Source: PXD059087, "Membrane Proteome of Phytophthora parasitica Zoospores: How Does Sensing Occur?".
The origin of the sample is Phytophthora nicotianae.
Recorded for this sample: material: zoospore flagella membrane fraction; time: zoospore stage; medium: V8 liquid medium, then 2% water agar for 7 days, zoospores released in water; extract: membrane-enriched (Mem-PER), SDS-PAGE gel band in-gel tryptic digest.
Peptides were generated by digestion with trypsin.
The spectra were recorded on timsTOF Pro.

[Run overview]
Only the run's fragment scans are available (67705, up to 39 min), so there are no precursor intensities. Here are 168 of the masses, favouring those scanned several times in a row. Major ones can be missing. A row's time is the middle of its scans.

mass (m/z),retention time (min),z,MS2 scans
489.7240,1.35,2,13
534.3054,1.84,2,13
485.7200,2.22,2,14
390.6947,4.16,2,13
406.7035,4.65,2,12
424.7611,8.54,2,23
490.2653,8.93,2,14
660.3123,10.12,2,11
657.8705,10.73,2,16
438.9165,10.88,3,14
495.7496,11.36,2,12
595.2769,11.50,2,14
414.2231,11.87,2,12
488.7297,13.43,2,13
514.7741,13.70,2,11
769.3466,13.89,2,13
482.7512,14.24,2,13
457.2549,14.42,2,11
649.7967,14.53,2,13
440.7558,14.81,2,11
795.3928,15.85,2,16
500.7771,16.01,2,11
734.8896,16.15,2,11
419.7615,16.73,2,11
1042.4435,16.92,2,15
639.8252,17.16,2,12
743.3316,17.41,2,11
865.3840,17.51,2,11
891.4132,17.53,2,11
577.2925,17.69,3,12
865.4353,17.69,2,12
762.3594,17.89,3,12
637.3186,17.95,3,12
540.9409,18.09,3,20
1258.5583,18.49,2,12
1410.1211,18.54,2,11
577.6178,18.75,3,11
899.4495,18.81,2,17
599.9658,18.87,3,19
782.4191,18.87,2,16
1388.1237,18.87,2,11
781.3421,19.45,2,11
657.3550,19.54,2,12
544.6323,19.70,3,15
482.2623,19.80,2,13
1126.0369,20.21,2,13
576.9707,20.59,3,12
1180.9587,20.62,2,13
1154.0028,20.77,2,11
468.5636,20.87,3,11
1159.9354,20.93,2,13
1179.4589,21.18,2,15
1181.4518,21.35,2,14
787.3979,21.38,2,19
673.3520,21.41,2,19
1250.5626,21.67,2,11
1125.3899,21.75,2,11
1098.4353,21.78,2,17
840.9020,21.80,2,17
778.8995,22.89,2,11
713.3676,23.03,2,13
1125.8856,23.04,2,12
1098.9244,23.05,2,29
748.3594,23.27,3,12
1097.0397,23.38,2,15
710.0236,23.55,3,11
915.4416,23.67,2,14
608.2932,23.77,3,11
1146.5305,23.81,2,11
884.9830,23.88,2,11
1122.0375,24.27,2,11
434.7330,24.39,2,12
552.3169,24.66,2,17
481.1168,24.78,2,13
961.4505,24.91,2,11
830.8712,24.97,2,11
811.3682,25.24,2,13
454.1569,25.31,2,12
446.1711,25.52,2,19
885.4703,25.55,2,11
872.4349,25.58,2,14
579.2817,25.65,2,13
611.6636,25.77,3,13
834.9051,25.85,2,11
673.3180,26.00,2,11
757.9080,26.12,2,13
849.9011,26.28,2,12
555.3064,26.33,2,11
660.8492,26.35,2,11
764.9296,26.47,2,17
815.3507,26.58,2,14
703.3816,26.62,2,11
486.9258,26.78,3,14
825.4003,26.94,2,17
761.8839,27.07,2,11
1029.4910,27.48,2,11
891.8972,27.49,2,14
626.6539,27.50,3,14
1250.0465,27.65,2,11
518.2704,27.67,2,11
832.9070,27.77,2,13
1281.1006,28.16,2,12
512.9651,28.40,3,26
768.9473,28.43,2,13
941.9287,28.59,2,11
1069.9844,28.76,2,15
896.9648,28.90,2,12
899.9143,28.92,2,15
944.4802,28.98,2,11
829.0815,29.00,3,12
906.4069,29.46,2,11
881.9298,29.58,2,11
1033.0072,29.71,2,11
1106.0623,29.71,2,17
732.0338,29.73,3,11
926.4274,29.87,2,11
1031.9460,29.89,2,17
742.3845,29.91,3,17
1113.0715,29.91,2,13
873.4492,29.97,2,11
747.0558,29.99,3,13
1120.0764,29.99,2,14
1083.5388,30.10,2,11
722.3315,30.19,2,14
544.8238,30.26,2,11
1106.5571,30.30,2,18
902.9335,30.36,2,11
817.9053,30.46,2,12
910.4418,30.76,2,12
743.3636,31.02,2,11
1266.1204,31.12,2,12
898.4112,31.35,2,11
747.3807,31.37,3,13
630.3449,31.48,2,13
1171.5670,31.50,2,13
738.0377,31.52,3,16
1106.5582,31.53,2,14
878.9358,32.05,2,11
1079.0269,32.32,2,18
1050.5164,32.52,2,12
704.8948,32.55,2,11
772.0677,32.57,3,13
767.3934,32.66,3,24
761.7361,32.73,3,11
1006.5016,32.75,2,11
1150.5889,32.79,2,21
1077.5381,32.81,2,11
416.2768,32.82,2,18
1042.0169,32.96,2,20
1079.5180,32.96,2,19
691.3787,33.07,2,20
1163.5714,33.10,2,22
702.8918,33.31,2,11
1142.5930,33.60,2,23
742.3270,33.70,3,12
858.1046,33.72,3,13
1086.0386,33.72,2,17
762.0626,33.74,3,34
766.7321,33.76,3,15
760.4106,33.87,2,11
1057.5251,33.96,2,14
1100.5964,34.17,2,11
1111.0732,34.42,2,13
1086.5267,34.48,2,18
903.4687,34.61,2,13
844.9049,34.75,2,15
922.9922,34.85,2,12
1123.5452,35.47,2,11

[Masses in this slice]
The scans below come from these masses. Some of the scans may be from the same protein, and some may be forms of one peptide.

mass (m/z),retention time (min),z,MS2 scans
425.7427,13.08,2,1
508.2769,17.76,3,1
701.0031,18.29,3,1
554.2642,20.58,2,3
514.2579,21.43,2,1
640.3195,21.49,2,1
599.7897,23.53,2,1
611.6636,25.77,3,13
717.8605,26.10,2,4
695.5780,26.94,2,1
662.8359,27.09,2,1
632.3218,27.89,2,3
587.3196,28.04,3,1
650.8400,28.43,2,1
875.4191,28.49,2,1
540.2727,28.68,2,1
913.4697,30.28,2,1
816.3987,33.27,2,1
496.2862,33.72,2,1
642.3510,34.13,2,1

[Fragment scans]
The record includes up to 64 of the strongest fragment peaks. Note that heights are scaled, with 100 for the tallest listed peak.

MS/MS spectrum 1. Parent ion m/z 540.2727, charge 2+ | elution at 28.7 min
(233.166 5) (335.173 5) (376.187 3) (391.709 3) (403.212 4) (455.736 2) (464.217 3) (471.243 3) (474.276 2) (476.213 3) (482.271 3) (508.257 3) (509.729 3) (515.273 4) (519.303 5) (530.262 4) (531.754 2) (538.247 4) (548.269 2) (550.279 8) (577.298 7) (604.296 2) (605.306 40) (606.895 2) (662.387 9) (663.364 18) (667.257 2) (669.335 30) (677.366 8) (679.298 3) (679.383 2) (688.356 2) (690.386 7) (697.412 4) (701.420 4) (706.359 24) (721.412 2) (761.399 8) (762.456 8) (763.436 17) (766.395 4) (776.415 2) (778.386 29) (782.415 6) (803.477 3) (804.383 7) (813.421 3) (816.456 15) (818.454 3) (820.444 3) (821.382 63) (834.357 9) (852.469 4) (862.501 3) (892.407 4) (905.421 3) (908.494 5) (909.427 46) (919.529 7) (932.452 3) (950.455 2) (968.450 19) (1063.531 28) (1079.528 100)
Interpreted peaks: 403.212 y_3; 550.279 y_4; 663.364 y_5; 778.386 y_6; 909.427 y_7; 530.262 b_5; 905.421 b_8; 892.407 y_7-NH3; 531.754 p-NH3++; 1079.528 p
Assignment: AVMDLFNNR
Match probability: 0.90

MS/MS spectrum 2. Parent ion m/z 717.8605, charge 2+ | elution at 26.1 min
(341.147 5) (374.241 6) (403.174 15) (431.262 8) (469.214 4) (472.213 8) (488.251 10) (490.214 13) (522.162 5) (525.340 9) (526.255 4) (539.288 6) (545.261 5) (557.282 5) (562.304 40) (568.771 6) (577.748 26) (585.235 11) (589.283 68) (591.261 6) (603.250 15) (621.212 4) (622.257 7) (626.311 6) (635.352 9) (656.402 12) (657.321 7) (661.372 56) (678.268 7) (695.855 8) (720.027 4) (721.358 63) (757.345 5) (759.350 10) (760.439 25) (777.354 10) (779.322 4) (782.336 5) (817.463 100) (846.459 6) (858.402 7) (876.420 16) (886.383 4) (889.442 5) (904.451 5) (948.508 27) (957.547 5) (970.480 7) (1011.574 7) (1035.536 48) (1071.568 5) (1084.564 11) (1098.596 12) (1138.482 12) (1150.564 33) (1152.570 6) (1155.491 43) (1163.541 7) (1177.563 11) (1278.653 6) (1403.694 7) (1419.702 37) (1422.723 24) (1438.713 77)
Interpreted peaks: no assignments
Assignment: no peptide assigned

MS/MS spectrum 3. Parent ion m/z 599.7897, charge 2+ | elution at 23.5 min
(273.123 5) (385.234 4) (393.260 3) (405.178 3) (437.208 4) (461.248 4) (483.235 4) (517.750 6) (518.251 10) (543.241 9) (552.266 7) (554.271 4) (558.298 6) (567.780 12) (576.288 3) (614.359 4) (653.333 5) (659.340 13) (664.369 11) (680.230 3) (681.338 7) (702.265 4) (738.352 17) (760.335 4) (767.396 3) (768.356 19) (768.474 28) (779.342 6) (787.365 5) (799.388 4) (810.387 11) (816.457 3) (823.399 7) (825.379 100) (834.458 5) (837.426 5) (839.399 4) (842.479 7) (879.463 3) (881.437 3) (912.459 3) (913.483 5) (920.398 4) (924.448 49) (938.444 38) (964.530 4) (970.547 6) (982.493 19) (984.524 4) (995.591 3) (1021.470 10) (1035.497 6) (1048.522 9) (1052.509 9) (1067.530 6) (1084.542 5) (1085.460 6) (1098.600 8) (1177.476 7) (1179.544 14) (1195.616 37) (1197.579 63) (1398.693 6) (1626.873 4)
Interpreted peaks: 552.266 y_4; 738.352 y_5; 825.379 y_6; 924.448 y_7; 1052.509 y_8; 273.123 b_3; 1035.497 y_8-NH3; 517.750 y_8-H2O++; 518.251 y_8-NH3++
Assignment: SGQVSWEEFK isolated at M+2
Match probability: 0.99

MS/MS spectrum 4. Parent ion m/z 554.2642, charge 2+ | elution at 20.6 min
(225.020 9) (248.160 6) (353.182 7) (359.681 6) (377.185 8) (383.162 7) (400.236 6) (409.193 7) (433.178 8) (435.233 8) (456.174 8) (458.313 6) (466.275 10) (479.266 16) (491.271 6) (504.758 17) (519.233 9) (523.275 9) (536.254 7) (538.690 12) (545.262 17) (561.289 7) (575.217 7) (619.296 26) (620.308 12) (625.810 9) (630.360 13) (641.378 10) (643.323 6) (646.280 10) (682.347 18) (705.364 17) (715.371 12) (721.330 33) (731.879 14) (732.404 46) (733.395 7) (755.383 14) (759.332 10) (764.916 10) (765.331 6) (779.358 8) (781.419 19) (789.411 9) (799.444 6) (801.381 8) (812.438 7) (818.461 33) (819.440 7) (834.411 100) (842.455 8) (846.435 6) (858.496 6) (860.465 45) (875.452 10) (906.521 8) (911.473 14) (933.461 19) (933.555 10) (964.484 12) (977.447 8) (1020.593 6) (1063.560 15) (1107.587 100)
Interpreted peaks: no assignments
Assignment: none found

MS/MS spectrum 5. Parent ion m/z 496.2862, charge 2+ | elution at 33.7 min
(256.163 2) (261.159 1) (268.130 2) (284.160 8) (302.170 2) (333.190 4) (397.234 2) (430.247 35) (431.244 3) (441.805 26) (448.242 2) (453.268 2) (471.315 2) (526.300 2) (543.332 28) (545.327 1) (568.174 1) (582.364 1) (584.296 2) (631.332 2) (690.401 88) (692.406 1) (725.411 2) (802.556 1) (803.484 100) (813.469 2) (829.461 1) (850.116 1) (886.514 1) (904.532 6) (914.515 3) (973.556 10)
Interpreted peaks: 333.190 y_2; 430.247 y_3; 543.332 y_4; 690.401 y_5; 803.484 y_6; 904.532 y_7; 302.170 b_3; 526.300 y_4-NH3; 886.514 y_7-H2O; 284.160 b_3-H2O; 261.159 internal-LF
Assignment: STLFLPWK
Match probability: 0.99

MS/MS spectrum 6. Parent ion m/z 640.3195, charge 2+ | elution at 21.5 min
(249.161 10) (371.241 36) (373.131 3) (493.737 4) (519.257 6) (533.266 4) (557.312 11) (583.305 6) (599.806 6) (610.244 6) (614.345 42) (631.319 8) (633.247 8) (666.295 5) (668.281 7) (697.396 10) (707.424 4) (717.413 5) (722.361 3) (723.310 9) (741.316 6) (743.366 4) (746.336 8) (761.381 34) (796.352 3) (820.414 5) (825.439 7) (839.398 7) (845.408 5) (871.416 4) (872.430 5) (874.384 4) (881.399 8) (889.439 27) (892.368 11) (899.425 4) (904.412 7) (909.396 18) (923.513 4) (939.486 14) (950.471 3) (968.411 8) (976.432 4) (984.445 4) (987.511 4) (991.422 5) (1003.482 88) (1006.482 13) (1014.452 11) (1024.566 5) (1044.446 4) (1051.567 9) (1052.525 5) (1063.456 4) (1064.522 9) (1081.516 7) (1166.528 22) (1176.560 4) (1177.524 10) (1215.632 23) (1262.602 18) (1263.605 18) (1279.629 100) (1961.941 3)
Interpreted peaks: 371.241 y_3; 614.345 y_5; 761.381 y_6; 889.439 y_7; 1003.482 y_8; 519.257 b_4; 666.295 b_5; 723.310 b_6; 909.396 b_7; 825.439 y_7-CH4SO; 939.486 y_8-CH4SO; 493.737 y_8-NH3++; 892.368 b_7-NH3; 249.161 a_2; 881.399 a_7; 631.319 p-H2O++; 1279.629 p
Assignment: LYNQM(ox)GWPVR
Match probability: 0.99

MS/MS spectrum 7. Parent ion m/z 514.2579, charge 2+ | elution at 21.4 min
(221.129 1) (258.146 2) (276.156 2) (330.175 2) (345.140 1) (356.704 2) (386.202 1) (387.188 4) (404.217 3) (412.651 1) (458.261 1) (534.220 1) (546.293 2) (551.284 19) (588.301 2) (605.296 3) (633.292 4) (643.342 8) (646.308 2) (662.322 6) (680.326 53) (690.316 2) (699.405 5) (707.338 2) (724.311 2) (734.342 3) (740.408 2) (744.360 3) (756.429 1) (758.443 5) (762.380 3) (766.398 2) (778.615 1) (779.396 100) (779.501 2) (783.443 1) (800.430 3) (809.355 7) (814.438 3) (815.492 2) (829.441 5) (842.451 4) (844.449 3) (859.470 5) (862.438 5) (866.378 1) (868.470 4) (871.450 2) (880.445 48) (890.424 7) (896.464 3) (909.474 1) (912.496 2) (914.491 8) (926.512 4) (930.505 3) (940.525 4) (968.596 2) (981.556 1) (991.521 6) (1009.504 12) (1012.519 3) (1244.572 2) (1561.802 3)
Interpreted peaks: 276.156 y_2; 404.217 y_3; 551.284 y_4; 680.326 y_5; 779.396 y_6; 880.445 y_7; 258.146 y_2-H2O; 386.202 y_3-H2O; 387.188 y_3-NH3; 662.322 y_5-H2O; 862.438 y_7-H2O; 221.129 a_2; 534.220 internal-EFQE
Assignment: FTVEFQEK
Match probability: 0.99

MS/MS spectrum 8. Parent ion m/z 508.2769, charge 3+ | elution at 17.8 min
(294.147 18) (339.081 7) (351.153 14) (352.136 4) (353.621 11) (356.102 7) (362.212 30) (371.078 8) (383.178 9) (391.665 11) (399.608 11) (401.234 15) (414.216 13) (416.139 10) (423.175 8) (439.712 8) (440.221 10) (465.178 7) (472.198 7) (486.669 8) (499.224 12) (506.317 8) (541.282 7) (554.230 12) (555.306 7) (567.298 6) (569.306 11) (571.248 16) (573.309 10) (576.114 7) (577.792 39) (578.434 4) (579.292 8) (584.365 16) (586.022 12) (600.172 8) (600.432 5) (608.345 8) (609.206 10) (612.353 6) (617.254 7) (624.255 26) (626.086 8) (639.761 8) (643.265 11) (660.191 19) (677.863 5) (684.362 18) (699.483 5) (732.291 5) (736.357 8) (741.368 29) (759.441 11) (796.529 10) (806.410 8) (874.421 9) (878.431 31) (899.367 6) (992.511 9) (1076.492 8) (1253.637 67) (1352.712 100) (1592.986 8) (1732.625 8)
Interpreted peaks: 571.248 y_5; 741.368 y_7; 878.431 y_8; 439.712 y_8++; 577.792 y_10++; 1253.637 y_11; 1352.712 y_12; 554.230 y_5-NH3; 414.216 internal-YLH
Assignment: AVVVYLHGIGDHSR
Match probability: 0.90

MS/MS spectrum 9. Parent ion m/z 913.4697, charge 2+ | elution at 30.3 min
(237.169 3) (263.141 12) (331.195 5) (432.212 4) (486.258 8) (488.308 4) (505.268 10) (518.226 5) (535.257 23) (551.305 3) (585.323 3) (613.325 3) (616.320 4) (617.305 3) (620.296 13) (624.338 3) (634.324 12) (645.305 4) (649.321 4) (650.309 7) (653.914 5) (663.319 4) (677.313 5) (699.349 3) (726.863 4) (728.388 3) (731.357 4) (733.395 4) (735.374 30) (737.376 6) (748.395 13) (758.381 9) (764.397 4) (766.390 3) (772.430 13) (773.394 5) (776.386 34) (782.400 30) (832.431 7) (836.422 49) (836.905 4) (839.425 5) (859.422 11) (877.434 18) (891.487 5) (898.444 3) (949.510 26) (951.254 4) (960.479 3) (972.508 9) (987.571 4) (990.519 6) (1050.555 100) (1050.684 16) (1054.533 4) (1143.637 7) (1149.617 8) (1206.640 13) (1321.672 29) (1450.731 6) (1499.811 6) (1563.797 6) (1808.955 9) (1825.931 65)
Interpreted peaks: 331.195 y_3; 535.257 y_5; 634.324 y_6; 735.374 y_7; 836.422 y_8; 949.510 y_9; 1050.555 y_10; 1149.617 y_11; 1206.640 y_12; 1321.672 y_13; 1450.731 y_14; 1563.797 y_15; 782.400 y_15++; 263.141 b_2; 505.268 b_4; 620.296 b_5; 677.313 b_6; 776.386 b_7; 877.434 b_8; 990.519 b_9; 518.226 y_5-NH3; 616.320 y_6-H2O; 617.305 y_6-NH3; 1499.811 y_15-CH4SO; 773.394 y_15-H2O++; 758.381 b_7-H2O; 859.422 b_8-H2O; 972.508 b_9-H2O; 649.321 a_6; 748.395 a_7; 1825.931 p
Assignment: YVLEDGVTLTTVGM(ox)SPK
Match probability: 0.99

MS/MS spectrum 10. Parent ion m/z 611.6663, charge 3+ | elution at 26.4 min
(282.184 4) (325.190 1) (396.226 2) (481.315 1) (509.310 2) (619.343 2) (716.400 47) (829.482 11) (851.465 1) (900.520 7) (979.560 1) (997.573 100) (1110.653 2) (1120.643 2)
Interpreted peaks: no assignments
Assignment: no confident match

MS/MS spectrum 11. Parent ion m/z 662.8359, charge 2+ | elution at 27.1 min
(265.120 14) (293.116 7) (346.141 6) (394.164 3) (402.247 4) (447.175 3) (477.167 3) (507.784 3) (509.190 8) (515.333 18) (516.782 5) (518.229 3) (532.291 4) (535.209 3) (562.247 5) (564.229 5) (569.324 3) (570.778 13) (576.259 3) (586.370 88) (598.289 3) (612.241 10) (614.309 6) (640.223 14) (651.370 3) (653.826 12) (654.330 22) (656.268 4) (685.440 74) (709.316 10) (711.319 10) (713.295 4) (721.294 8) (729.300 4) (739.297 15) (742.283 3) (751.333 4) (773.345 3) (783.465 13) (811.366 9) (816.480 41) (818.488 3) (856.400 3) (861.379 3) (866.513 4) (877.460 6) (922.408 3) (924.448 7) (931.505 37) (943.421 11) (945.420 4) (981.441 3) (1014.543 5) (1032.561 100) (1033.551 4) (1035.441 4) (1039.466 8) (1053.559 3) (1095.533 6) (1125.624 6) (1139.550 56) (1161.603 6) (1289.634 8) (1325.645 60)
Interpreted peaks: 402.247 y_3; 515.333 y_4; 586.370 y_5; 685.440 y_6; 816.480 y_7; 931.505 y_8; 1032.561 y_9; 516.782 y_9++; 1161.603 y_10; 293.116 b_2; 394.164 b_3; 509.190 b_4; 640.223 b_5; 739.297 b_6; 1014.543 y_9-H2O; 507.784 y_9-H2O++; 721.294 b_6-H2O; 265.120 a_2; 612.241 a_5; 653.826 p-H2O++; 654.330 p-NH3++; 477.167 internal-ETDM
Assignment: YETDMVALQVR
Match probability: 0.99

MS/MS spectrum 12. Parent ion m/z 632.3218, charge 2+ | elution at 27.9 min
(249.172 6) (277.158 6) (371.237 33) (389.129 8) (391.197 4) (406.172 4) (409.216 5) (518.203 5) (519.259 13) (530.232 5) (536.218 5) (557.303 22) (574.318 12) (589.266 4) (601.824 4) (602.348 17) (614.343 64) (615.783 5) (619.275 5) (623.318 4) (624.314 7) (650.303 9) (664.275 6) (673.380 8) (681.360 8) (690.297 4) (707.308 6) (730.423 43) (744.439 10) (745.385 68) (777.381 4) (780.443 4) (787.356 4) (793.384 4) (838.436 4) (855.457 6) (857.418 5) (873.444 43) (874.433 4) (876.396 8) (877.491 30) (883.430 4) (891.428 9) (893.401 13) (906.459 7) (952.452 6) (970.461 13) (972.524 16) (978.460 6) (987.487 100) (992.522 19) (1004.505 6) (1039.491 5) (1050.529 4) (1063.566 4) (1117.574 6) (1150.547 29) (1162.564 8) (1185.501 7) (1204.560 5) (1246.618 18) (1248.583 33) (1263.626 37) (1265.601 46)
Against scan 6, this peptide measures about 16.00 Da lighter. The peaks in common include scan 6's b_4, y_3 and y_5. Moved by the same mass: that scan's b_5 to 650.303, b_7 to 893.401, y_6 to 745.385, y_7 to 873.444, y_8 to 987.487.
Interpreted peaks: 371.237 y_3; 614.343 y_5; 745.385 y_6; 873.444 y_7; 987.487 y_8; 1150.547 y_9; 277.158 b_2; 391.197 b_3; 519.259 b_4; 650.303 b_5; 893.401 b_7; 970.461 y_8-NH3; 690.297 b_6-NH3; 623.318 p-H2O++; 406.172 internal-YNQ
Assignment: LYNQMGWPVR
Match probability: 0.99

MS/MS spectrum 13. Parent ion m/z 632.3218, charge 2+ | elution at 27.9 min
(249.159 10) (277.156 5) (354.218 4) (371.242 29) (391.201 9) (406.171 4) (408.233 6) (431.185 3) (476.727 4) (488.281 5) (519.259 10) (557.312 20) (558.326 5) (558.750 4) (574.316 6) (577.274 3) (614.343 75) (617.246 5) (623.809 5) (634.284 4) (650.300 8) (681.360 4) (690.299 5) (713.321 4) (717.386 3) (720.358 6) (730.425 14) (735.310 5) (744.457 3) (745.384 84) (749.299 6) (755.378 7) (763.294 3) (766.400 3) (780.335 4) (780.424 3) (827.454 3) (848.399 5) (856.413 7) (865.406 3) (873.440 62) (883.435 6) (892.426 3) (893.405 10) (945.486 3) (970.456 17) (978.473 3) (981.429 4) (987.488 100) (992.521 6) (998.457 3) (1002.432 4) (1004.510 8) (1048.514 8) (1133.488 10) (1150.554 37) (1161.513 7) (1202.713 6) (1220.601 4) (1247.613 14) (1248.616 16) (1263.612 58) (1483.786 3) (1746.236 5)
The same precursor as scan 12 and at about the same time. The peaks in common include that scan's b_5, b_7, y_3, y_5, y_6, y_7, y_8 and y_9.
Interpreted peaks: 371.242 y_3; 614.343 y_5; 745.384 y_6; 873.440 y_7; 987.488 y_8; 1150.554 y_9; 277.156 b_2; 391.201 b_3; 519.259 b_4; 650.300 b_5; 893.405 b_7; 354.218 y_3-NH3; 856.413 y_7-NH3; 970.456 y_8-NH3; 690.299 b_6-NH3; 249.159 a_2; 865.406 a_7; 623.809 p-NH3++; 406.171 internal-YNQ
Assignment: LYNQMGWPVR
Match probability: 0.99

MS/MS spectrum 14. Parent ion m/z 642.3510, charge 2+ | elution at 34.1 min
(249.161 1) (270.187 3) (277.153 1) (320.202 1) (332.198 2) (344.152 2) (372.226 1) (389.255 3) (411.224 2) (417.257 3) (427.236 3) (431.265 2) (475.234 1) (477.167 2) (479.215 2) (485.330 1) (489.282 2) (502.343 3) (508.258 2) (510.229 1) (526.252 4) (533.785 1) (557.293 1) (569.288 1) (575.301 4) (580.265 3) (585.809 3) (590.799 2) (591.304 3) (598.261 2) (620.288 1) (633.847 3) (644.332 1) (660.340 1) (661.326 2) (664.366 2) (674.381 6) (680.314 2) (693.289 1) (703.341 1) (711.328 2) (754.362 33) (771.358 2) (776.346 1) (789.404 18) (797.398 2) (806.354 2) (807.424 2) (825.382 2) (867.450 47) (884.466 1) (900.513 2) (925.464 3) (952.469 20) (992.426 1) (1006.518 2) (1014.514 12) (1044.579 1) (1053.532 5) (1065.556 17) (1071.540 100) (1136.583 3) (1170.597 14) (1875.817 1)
Interpreted peaks: 411.224 y_3; 526.252 y_4; 754.362 y_6; 867.450 y_7; 1014.514 y_8; 1071.540 y_9; 1170.597 y_10; 585.809 y_10++; 417.257 b_4; 1053.532 y_9-H2O; 389.255 a_4; 431.265 internal-GFIL
Assignment: LVGFILDDYTK
Match probability: 0.99

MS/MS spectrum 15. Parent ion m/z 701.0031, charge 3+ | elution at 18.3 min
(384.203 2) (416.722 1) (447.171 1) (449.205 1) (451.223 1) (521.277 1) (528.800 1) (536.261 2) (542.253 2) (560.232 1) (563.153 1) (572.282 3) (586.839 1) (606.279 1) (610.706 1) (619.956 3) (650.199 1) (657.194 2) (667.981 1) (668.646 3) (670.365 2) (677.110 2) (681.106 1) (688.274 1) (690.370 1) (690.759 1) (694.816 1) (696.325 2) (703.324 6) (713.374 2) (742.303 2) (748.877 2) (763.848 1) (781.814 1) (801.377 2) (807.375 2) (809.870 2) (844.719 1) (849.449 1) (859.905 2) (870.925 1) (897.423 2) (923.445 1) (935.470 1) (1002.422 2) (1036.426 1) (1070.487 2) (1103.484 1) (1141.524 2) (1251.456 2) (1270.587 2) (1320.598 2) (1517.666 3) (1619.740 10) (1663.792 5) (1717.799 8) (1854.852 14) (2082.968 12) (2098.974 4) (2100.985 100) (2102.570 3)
Interpreted peaks: 703.324 y_6; 694.816 y_12++; 1517.666 y_13; 809.870 y_14++; 1717.799 y_15; 1854.852 y_16; 667.981 y_17+++; 384.203 b_3; 713.374 b_6; 1070.487 b_9; 1141.524 b_10; 1270.587 b_11; 923.445 b_8-H2O; 897.423 b_16-H2O++; 2100.985 p
Assignment: VFHVTEPMEAEKPMANDR
Match probability: 0.99

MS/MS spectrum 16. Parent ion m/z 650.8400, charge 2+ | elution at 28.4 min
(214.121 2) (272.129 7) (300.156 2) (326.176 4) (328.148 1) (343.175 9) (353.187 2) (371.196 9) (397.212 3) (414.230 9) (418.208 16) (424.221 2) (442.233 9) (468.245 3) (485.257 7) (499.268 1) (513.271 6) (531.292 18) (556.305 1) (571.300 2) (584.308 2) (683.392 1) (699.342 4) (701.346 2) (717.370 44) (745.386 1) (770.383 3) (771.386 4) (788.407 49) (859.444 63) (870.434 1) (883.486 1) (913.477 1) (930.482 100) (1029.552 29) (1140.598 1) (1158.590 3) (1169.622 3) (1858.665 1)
Interpreted peaks: 418.208 y_4; 531.292 y_5; 717.370 y_6; 788.407 y_7; 859.444 y_8; 930.482 y_9; 1029.552 y_10; 1158.590 y_11; 272.129 b_3; 371.196 b_4; 442.233 b_5; 513.271 b_6; 584.308 b_7; 770.383 b_8; 883.486 b_9; 343.175 y_3-H2O; 771.386 y_7-NH3; 1140.598 y_11-H2O; 353.187 b_4-H2O; 424.221 b_5-H2O; 214.121 internal-AAA; 300.156 internal-AEV
Assignment: AAEVAAAWLGADR
Match probability: 0.99

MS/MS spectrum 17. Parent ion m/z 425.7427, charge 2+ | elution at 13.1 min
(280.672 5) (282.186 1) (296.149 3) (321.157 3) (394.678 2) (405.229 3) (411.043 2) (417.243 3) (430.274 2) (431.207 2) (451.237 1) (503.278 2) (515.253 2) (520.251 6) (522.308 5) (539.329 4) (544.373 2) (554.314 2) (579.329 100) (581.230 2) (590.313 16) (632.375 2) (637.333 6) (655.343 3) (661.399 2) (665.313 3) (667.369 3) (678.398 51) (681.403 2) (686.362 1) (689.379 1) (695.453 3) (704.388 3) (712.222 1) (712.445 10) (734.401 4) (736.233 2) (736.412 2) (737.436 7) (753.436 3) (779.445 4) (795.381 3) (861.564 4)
Interpreted peaks: 522.308 y_4; 579.329 y_5; 678.398 y_6; 779.445 y_7; 321.157 y_2-NH3
Assignment: ATVGALYR
Match probability: 0.95

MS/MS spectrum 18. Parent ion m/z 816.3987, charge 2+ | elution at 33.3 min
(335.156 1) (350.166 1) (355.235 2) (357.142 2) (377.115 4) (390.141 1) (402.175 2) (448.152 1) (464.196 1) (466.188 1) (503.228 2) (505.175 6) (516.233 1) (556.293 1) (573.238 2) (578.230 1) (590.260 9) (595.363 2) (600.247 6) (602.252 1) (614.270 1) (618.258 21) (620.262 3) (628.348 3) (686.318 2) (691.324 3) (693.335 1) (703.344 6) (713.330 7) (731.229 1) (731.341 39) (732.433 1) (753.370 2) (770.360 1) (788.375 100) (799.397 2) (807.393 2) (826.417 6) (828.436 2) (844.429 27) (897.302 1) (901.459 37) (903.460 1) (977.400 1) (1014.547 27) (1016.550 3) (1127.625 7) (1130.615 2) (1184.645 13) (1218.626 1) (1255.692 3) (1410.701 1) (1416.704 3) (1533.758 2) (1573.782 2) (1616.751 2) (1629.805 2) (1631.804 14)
Interpreted peaks: 335.156 y_2; 464.196 y_3; 578.230 y_4; 691.324 y_5; 788.375 y_6; 901.459 y_7; 1014.547 y_8; 1127.625 y_9; 1184.645 y_10; 1255.692 y_11; 628.348 y_11++; 377.115 b_3; 448.152 b_4; 505.175 b_5; 618.258 b_6; 731.341 b_7; 844.429 b_8; 770.360 y_6-H2O; 600.247 b_6-H2O; 713.330 b_7-H2O; 826.417 b_8-H2O; 590.260 a_6; 703.344 a_7; 807.393 p-H2O++; 1631.804 p; 355.235 internal-AGLL
Assignment: DTC(cam)AGLLIPLNEC(cam)R
Match probability: 0.99

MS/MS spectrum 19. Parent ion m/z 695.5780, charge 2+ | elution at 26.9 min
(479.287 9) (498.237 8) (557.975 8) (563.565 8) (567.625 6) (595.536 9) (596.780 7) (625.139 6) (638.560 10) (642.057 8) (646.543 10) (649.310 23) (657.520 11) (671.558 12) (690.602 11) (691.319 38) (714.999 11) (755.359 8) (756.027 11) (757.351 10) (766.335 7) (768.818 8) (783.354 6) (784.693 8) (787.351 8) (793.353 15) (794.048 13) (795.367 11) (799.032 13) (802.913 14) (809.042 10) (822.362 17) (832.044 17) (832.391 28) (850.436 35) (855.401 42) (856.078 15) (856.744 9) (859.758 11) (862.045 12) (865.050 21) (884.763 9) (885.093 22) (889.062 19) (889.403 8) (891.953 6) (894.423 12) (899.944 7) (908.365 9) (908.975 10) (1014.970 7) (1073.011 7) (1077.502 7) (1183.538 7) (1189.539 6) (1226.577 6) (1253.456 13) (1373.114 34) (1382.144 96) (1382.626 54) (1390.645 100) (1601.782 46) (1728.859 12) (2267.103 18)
Interpreted peaks: no assignments
Assignment: unidentified

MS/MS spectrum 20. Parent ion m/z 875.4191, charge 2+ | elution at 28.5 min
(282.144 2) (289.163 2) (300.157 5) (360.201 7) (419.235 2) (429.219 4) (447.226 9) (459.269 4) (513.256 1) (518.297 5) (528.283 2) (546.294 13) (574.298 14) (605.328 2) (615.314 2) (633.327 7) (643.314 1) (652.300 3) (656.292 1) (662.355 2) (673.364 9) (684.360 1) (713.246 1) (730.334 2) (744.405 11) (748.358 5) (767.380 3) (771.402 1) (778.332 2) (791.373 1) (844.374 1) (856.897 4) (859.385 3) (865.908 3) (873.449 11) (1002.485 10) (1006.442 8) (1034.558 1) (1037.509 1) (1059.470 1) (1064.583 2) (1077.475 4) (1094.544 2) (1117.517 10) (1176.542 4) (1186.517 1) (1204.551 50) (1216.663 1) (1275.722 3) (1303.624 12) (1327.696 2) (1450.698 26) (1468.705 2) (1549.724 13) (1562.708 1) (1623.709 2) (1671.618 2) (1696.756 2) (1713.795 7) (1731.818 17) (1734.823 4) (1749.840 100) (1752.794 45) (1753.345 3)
Interpreted peaks: 289.163 y_3; 360.201 y_4; 459.269 y_5; 574.298 y_6; 673.364 y_7; 744.405 y_8; 873.449 y_9; 1002.485 y_10; 1117.517 y_11; 1204.551 y_12; 1303.624 y_13; 1450.698 y_14; 300.157 b_3; 447.226 b_4; 546.294 b_5; 633.327 b_6; 748.358 b_7; 1006.442 b_9; 1077.475 b_10; 1176.542 b_11; 643.314 y_13-H2O++; 282.144 b_3-H2O; 429.219 b_4-H2O; 528.283 b_5-H2O; 615.314 b_6-H2O; 859.385 b_8-H2O; 1059.470 b_10-H2O; 518.297 a_5; 605.328 a_6; 1749.840 p
Assignment: EAVFVSDEEAVDVAGGR
Match probability: 0.99

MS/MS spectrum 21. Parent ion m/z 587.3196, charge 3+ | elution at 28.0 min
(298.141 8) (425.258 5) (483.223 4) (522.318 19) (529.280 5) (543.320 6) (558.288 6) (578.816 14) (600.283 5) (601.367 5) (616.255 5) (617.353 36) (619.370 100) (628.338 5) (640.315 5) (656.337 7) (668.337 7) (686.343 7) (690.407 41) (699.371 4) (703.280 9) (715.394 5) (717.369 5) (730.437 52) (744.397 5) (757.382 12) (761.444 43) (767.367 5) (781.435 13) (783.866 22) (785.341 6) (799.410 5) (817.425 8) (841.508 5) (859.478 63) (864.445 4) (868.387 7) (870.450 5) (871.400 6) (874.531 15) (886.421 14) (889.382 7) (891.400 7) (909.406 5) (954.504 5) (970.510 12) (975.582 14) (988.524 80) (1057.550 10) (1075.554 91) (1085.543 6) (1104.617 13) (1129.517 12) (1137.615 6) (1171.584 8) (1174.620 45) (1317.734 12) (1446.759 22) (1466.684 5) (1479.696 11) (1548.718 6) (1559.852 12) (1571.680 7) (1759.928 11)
Interpreted peaks: 425.258 y_3; 522.318 y_4; 619.370 y_5; 690.407 y_6; 761.444 y_7; 874.531 y_8; 975.582 y_9; 1104.617 y_10; 1317.734 y_12; 1446.759 y_13; 1559.852 y_14; 656.337 b_6; 886.421 b_8; 767.367 b_7-H2O
Assignment: AELENVETLAAPPLHR
Match probability: 0.99
Probably mixed in: VSEEIEDIIK [z=2] - 617.353 y_5; 730.437 y_6; 859.478 y_7; 988.524 y_8; 1075.554 y_9

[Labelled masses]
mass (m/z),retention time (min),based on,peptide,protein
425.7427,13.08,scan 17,ATVGALYR,Choline transporter-like protein (W2KY87)
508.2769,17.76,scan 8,AVVVYLHGIGDHSR,Serine aminopeptidase S33 domain-containing protein (W2J3D6)
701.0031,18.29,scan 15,VFHVTEPMEAEKPMANDR,Serine/threonine-protein kinase CTR1 (A0A0W8D5H6)
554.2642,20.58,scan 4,no label,-
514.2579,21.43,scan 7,FTVEFQEK,Serine/threonine-protein kinase CTR1 (A0A0W8D5H6)
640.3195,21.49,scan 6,LYNQM(ox)GWPVR,Serine/threonine-protein kinase CTR1 (A0A0W8D5H6)
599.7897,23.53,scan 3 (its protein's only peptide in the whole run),SGQVSWEEFK isolated at M+2,Dynein assembly factor 1 (A0A0W8BZ75) (rests on one peptide)
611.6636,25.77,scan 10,no label,-
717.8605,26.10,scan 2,no label,-
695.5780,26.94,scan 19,no label,-
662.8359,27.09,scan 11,YETDMVALQVR,Serine/threonine-protein kinase CTR1 (A0A0W8D5H6)
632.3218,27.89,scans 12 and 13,LYNQMGWPVR,Serine/threonine-protein kinase CTR1 (A0A0W8D5H6)
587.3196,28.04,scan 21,AELENVETLAAPPLHR,Inhibitor of growth protein 4 (W2KT12)
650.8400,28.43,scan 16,AAEVAAAWLGADR,Serine/threonine-protein kinase CTR1 (A0A0W8D5H6)
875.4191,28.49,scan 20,EAVFVSDEEAVDVAGGR,Inhibitor of growth protein 4 (W2KT12)
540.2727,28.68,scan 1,AVMDLFNNR,Choline transporter-like protein (W2KY87)
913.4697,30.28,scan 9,YVLEDGVTLTTVGM(ox)SPK,Serine/threonine-protein kinase CTR1 (A0A0W8D5H6)
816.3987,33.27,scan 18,DTC(cam)AGLLIPLNEC(cam)R,NADH dehydrogenase [ubiquinone] 1 beta subcomplex subunit 7 (W2I6G9)
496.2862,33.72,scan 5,STLFLPWK,NADH dehydrogenase [ubiquinone] 1 beta subcomplex subunit 7 (W2I6G9)
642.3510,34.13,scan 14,LVGFILDDYTK,Serine/threonine-protein kinase CTR1 (A0A0W8D5H6)

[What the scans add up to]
- Scans 1 and 17: 2 peptides of Choline transporter-like protein (AM587_10002778, W2KY87). These scans cover residues 286-293 and 376-384 of its 507 residues.
- Scans 5 and 18: 2 peptides of NADH dehydrogenase [ubiquinone] 1 beta subcomplex subunit 7 (AM587_10011083, W2I6G9). These scans cover residues 28-41 and 43-50 of its 77 residues.
- Scans 6, 7, 9, 11, 12, 13, 14, 15 and 16: 7 peptides of Serine/threonine-protein kinase CTR1 (AM588_10005765, A0A0W8D5H6). These scans cover residues 87-97, 120-137, 163-175, 184-193, 225-241 and 511-529 of its 700 residues.
- Scans 20 and 21: 2 peptides of Inhibitor of growth protein 4 (AM587_10010288, W2KT12). These scans cover residues 10-25 and 40-56 of its 161 residues.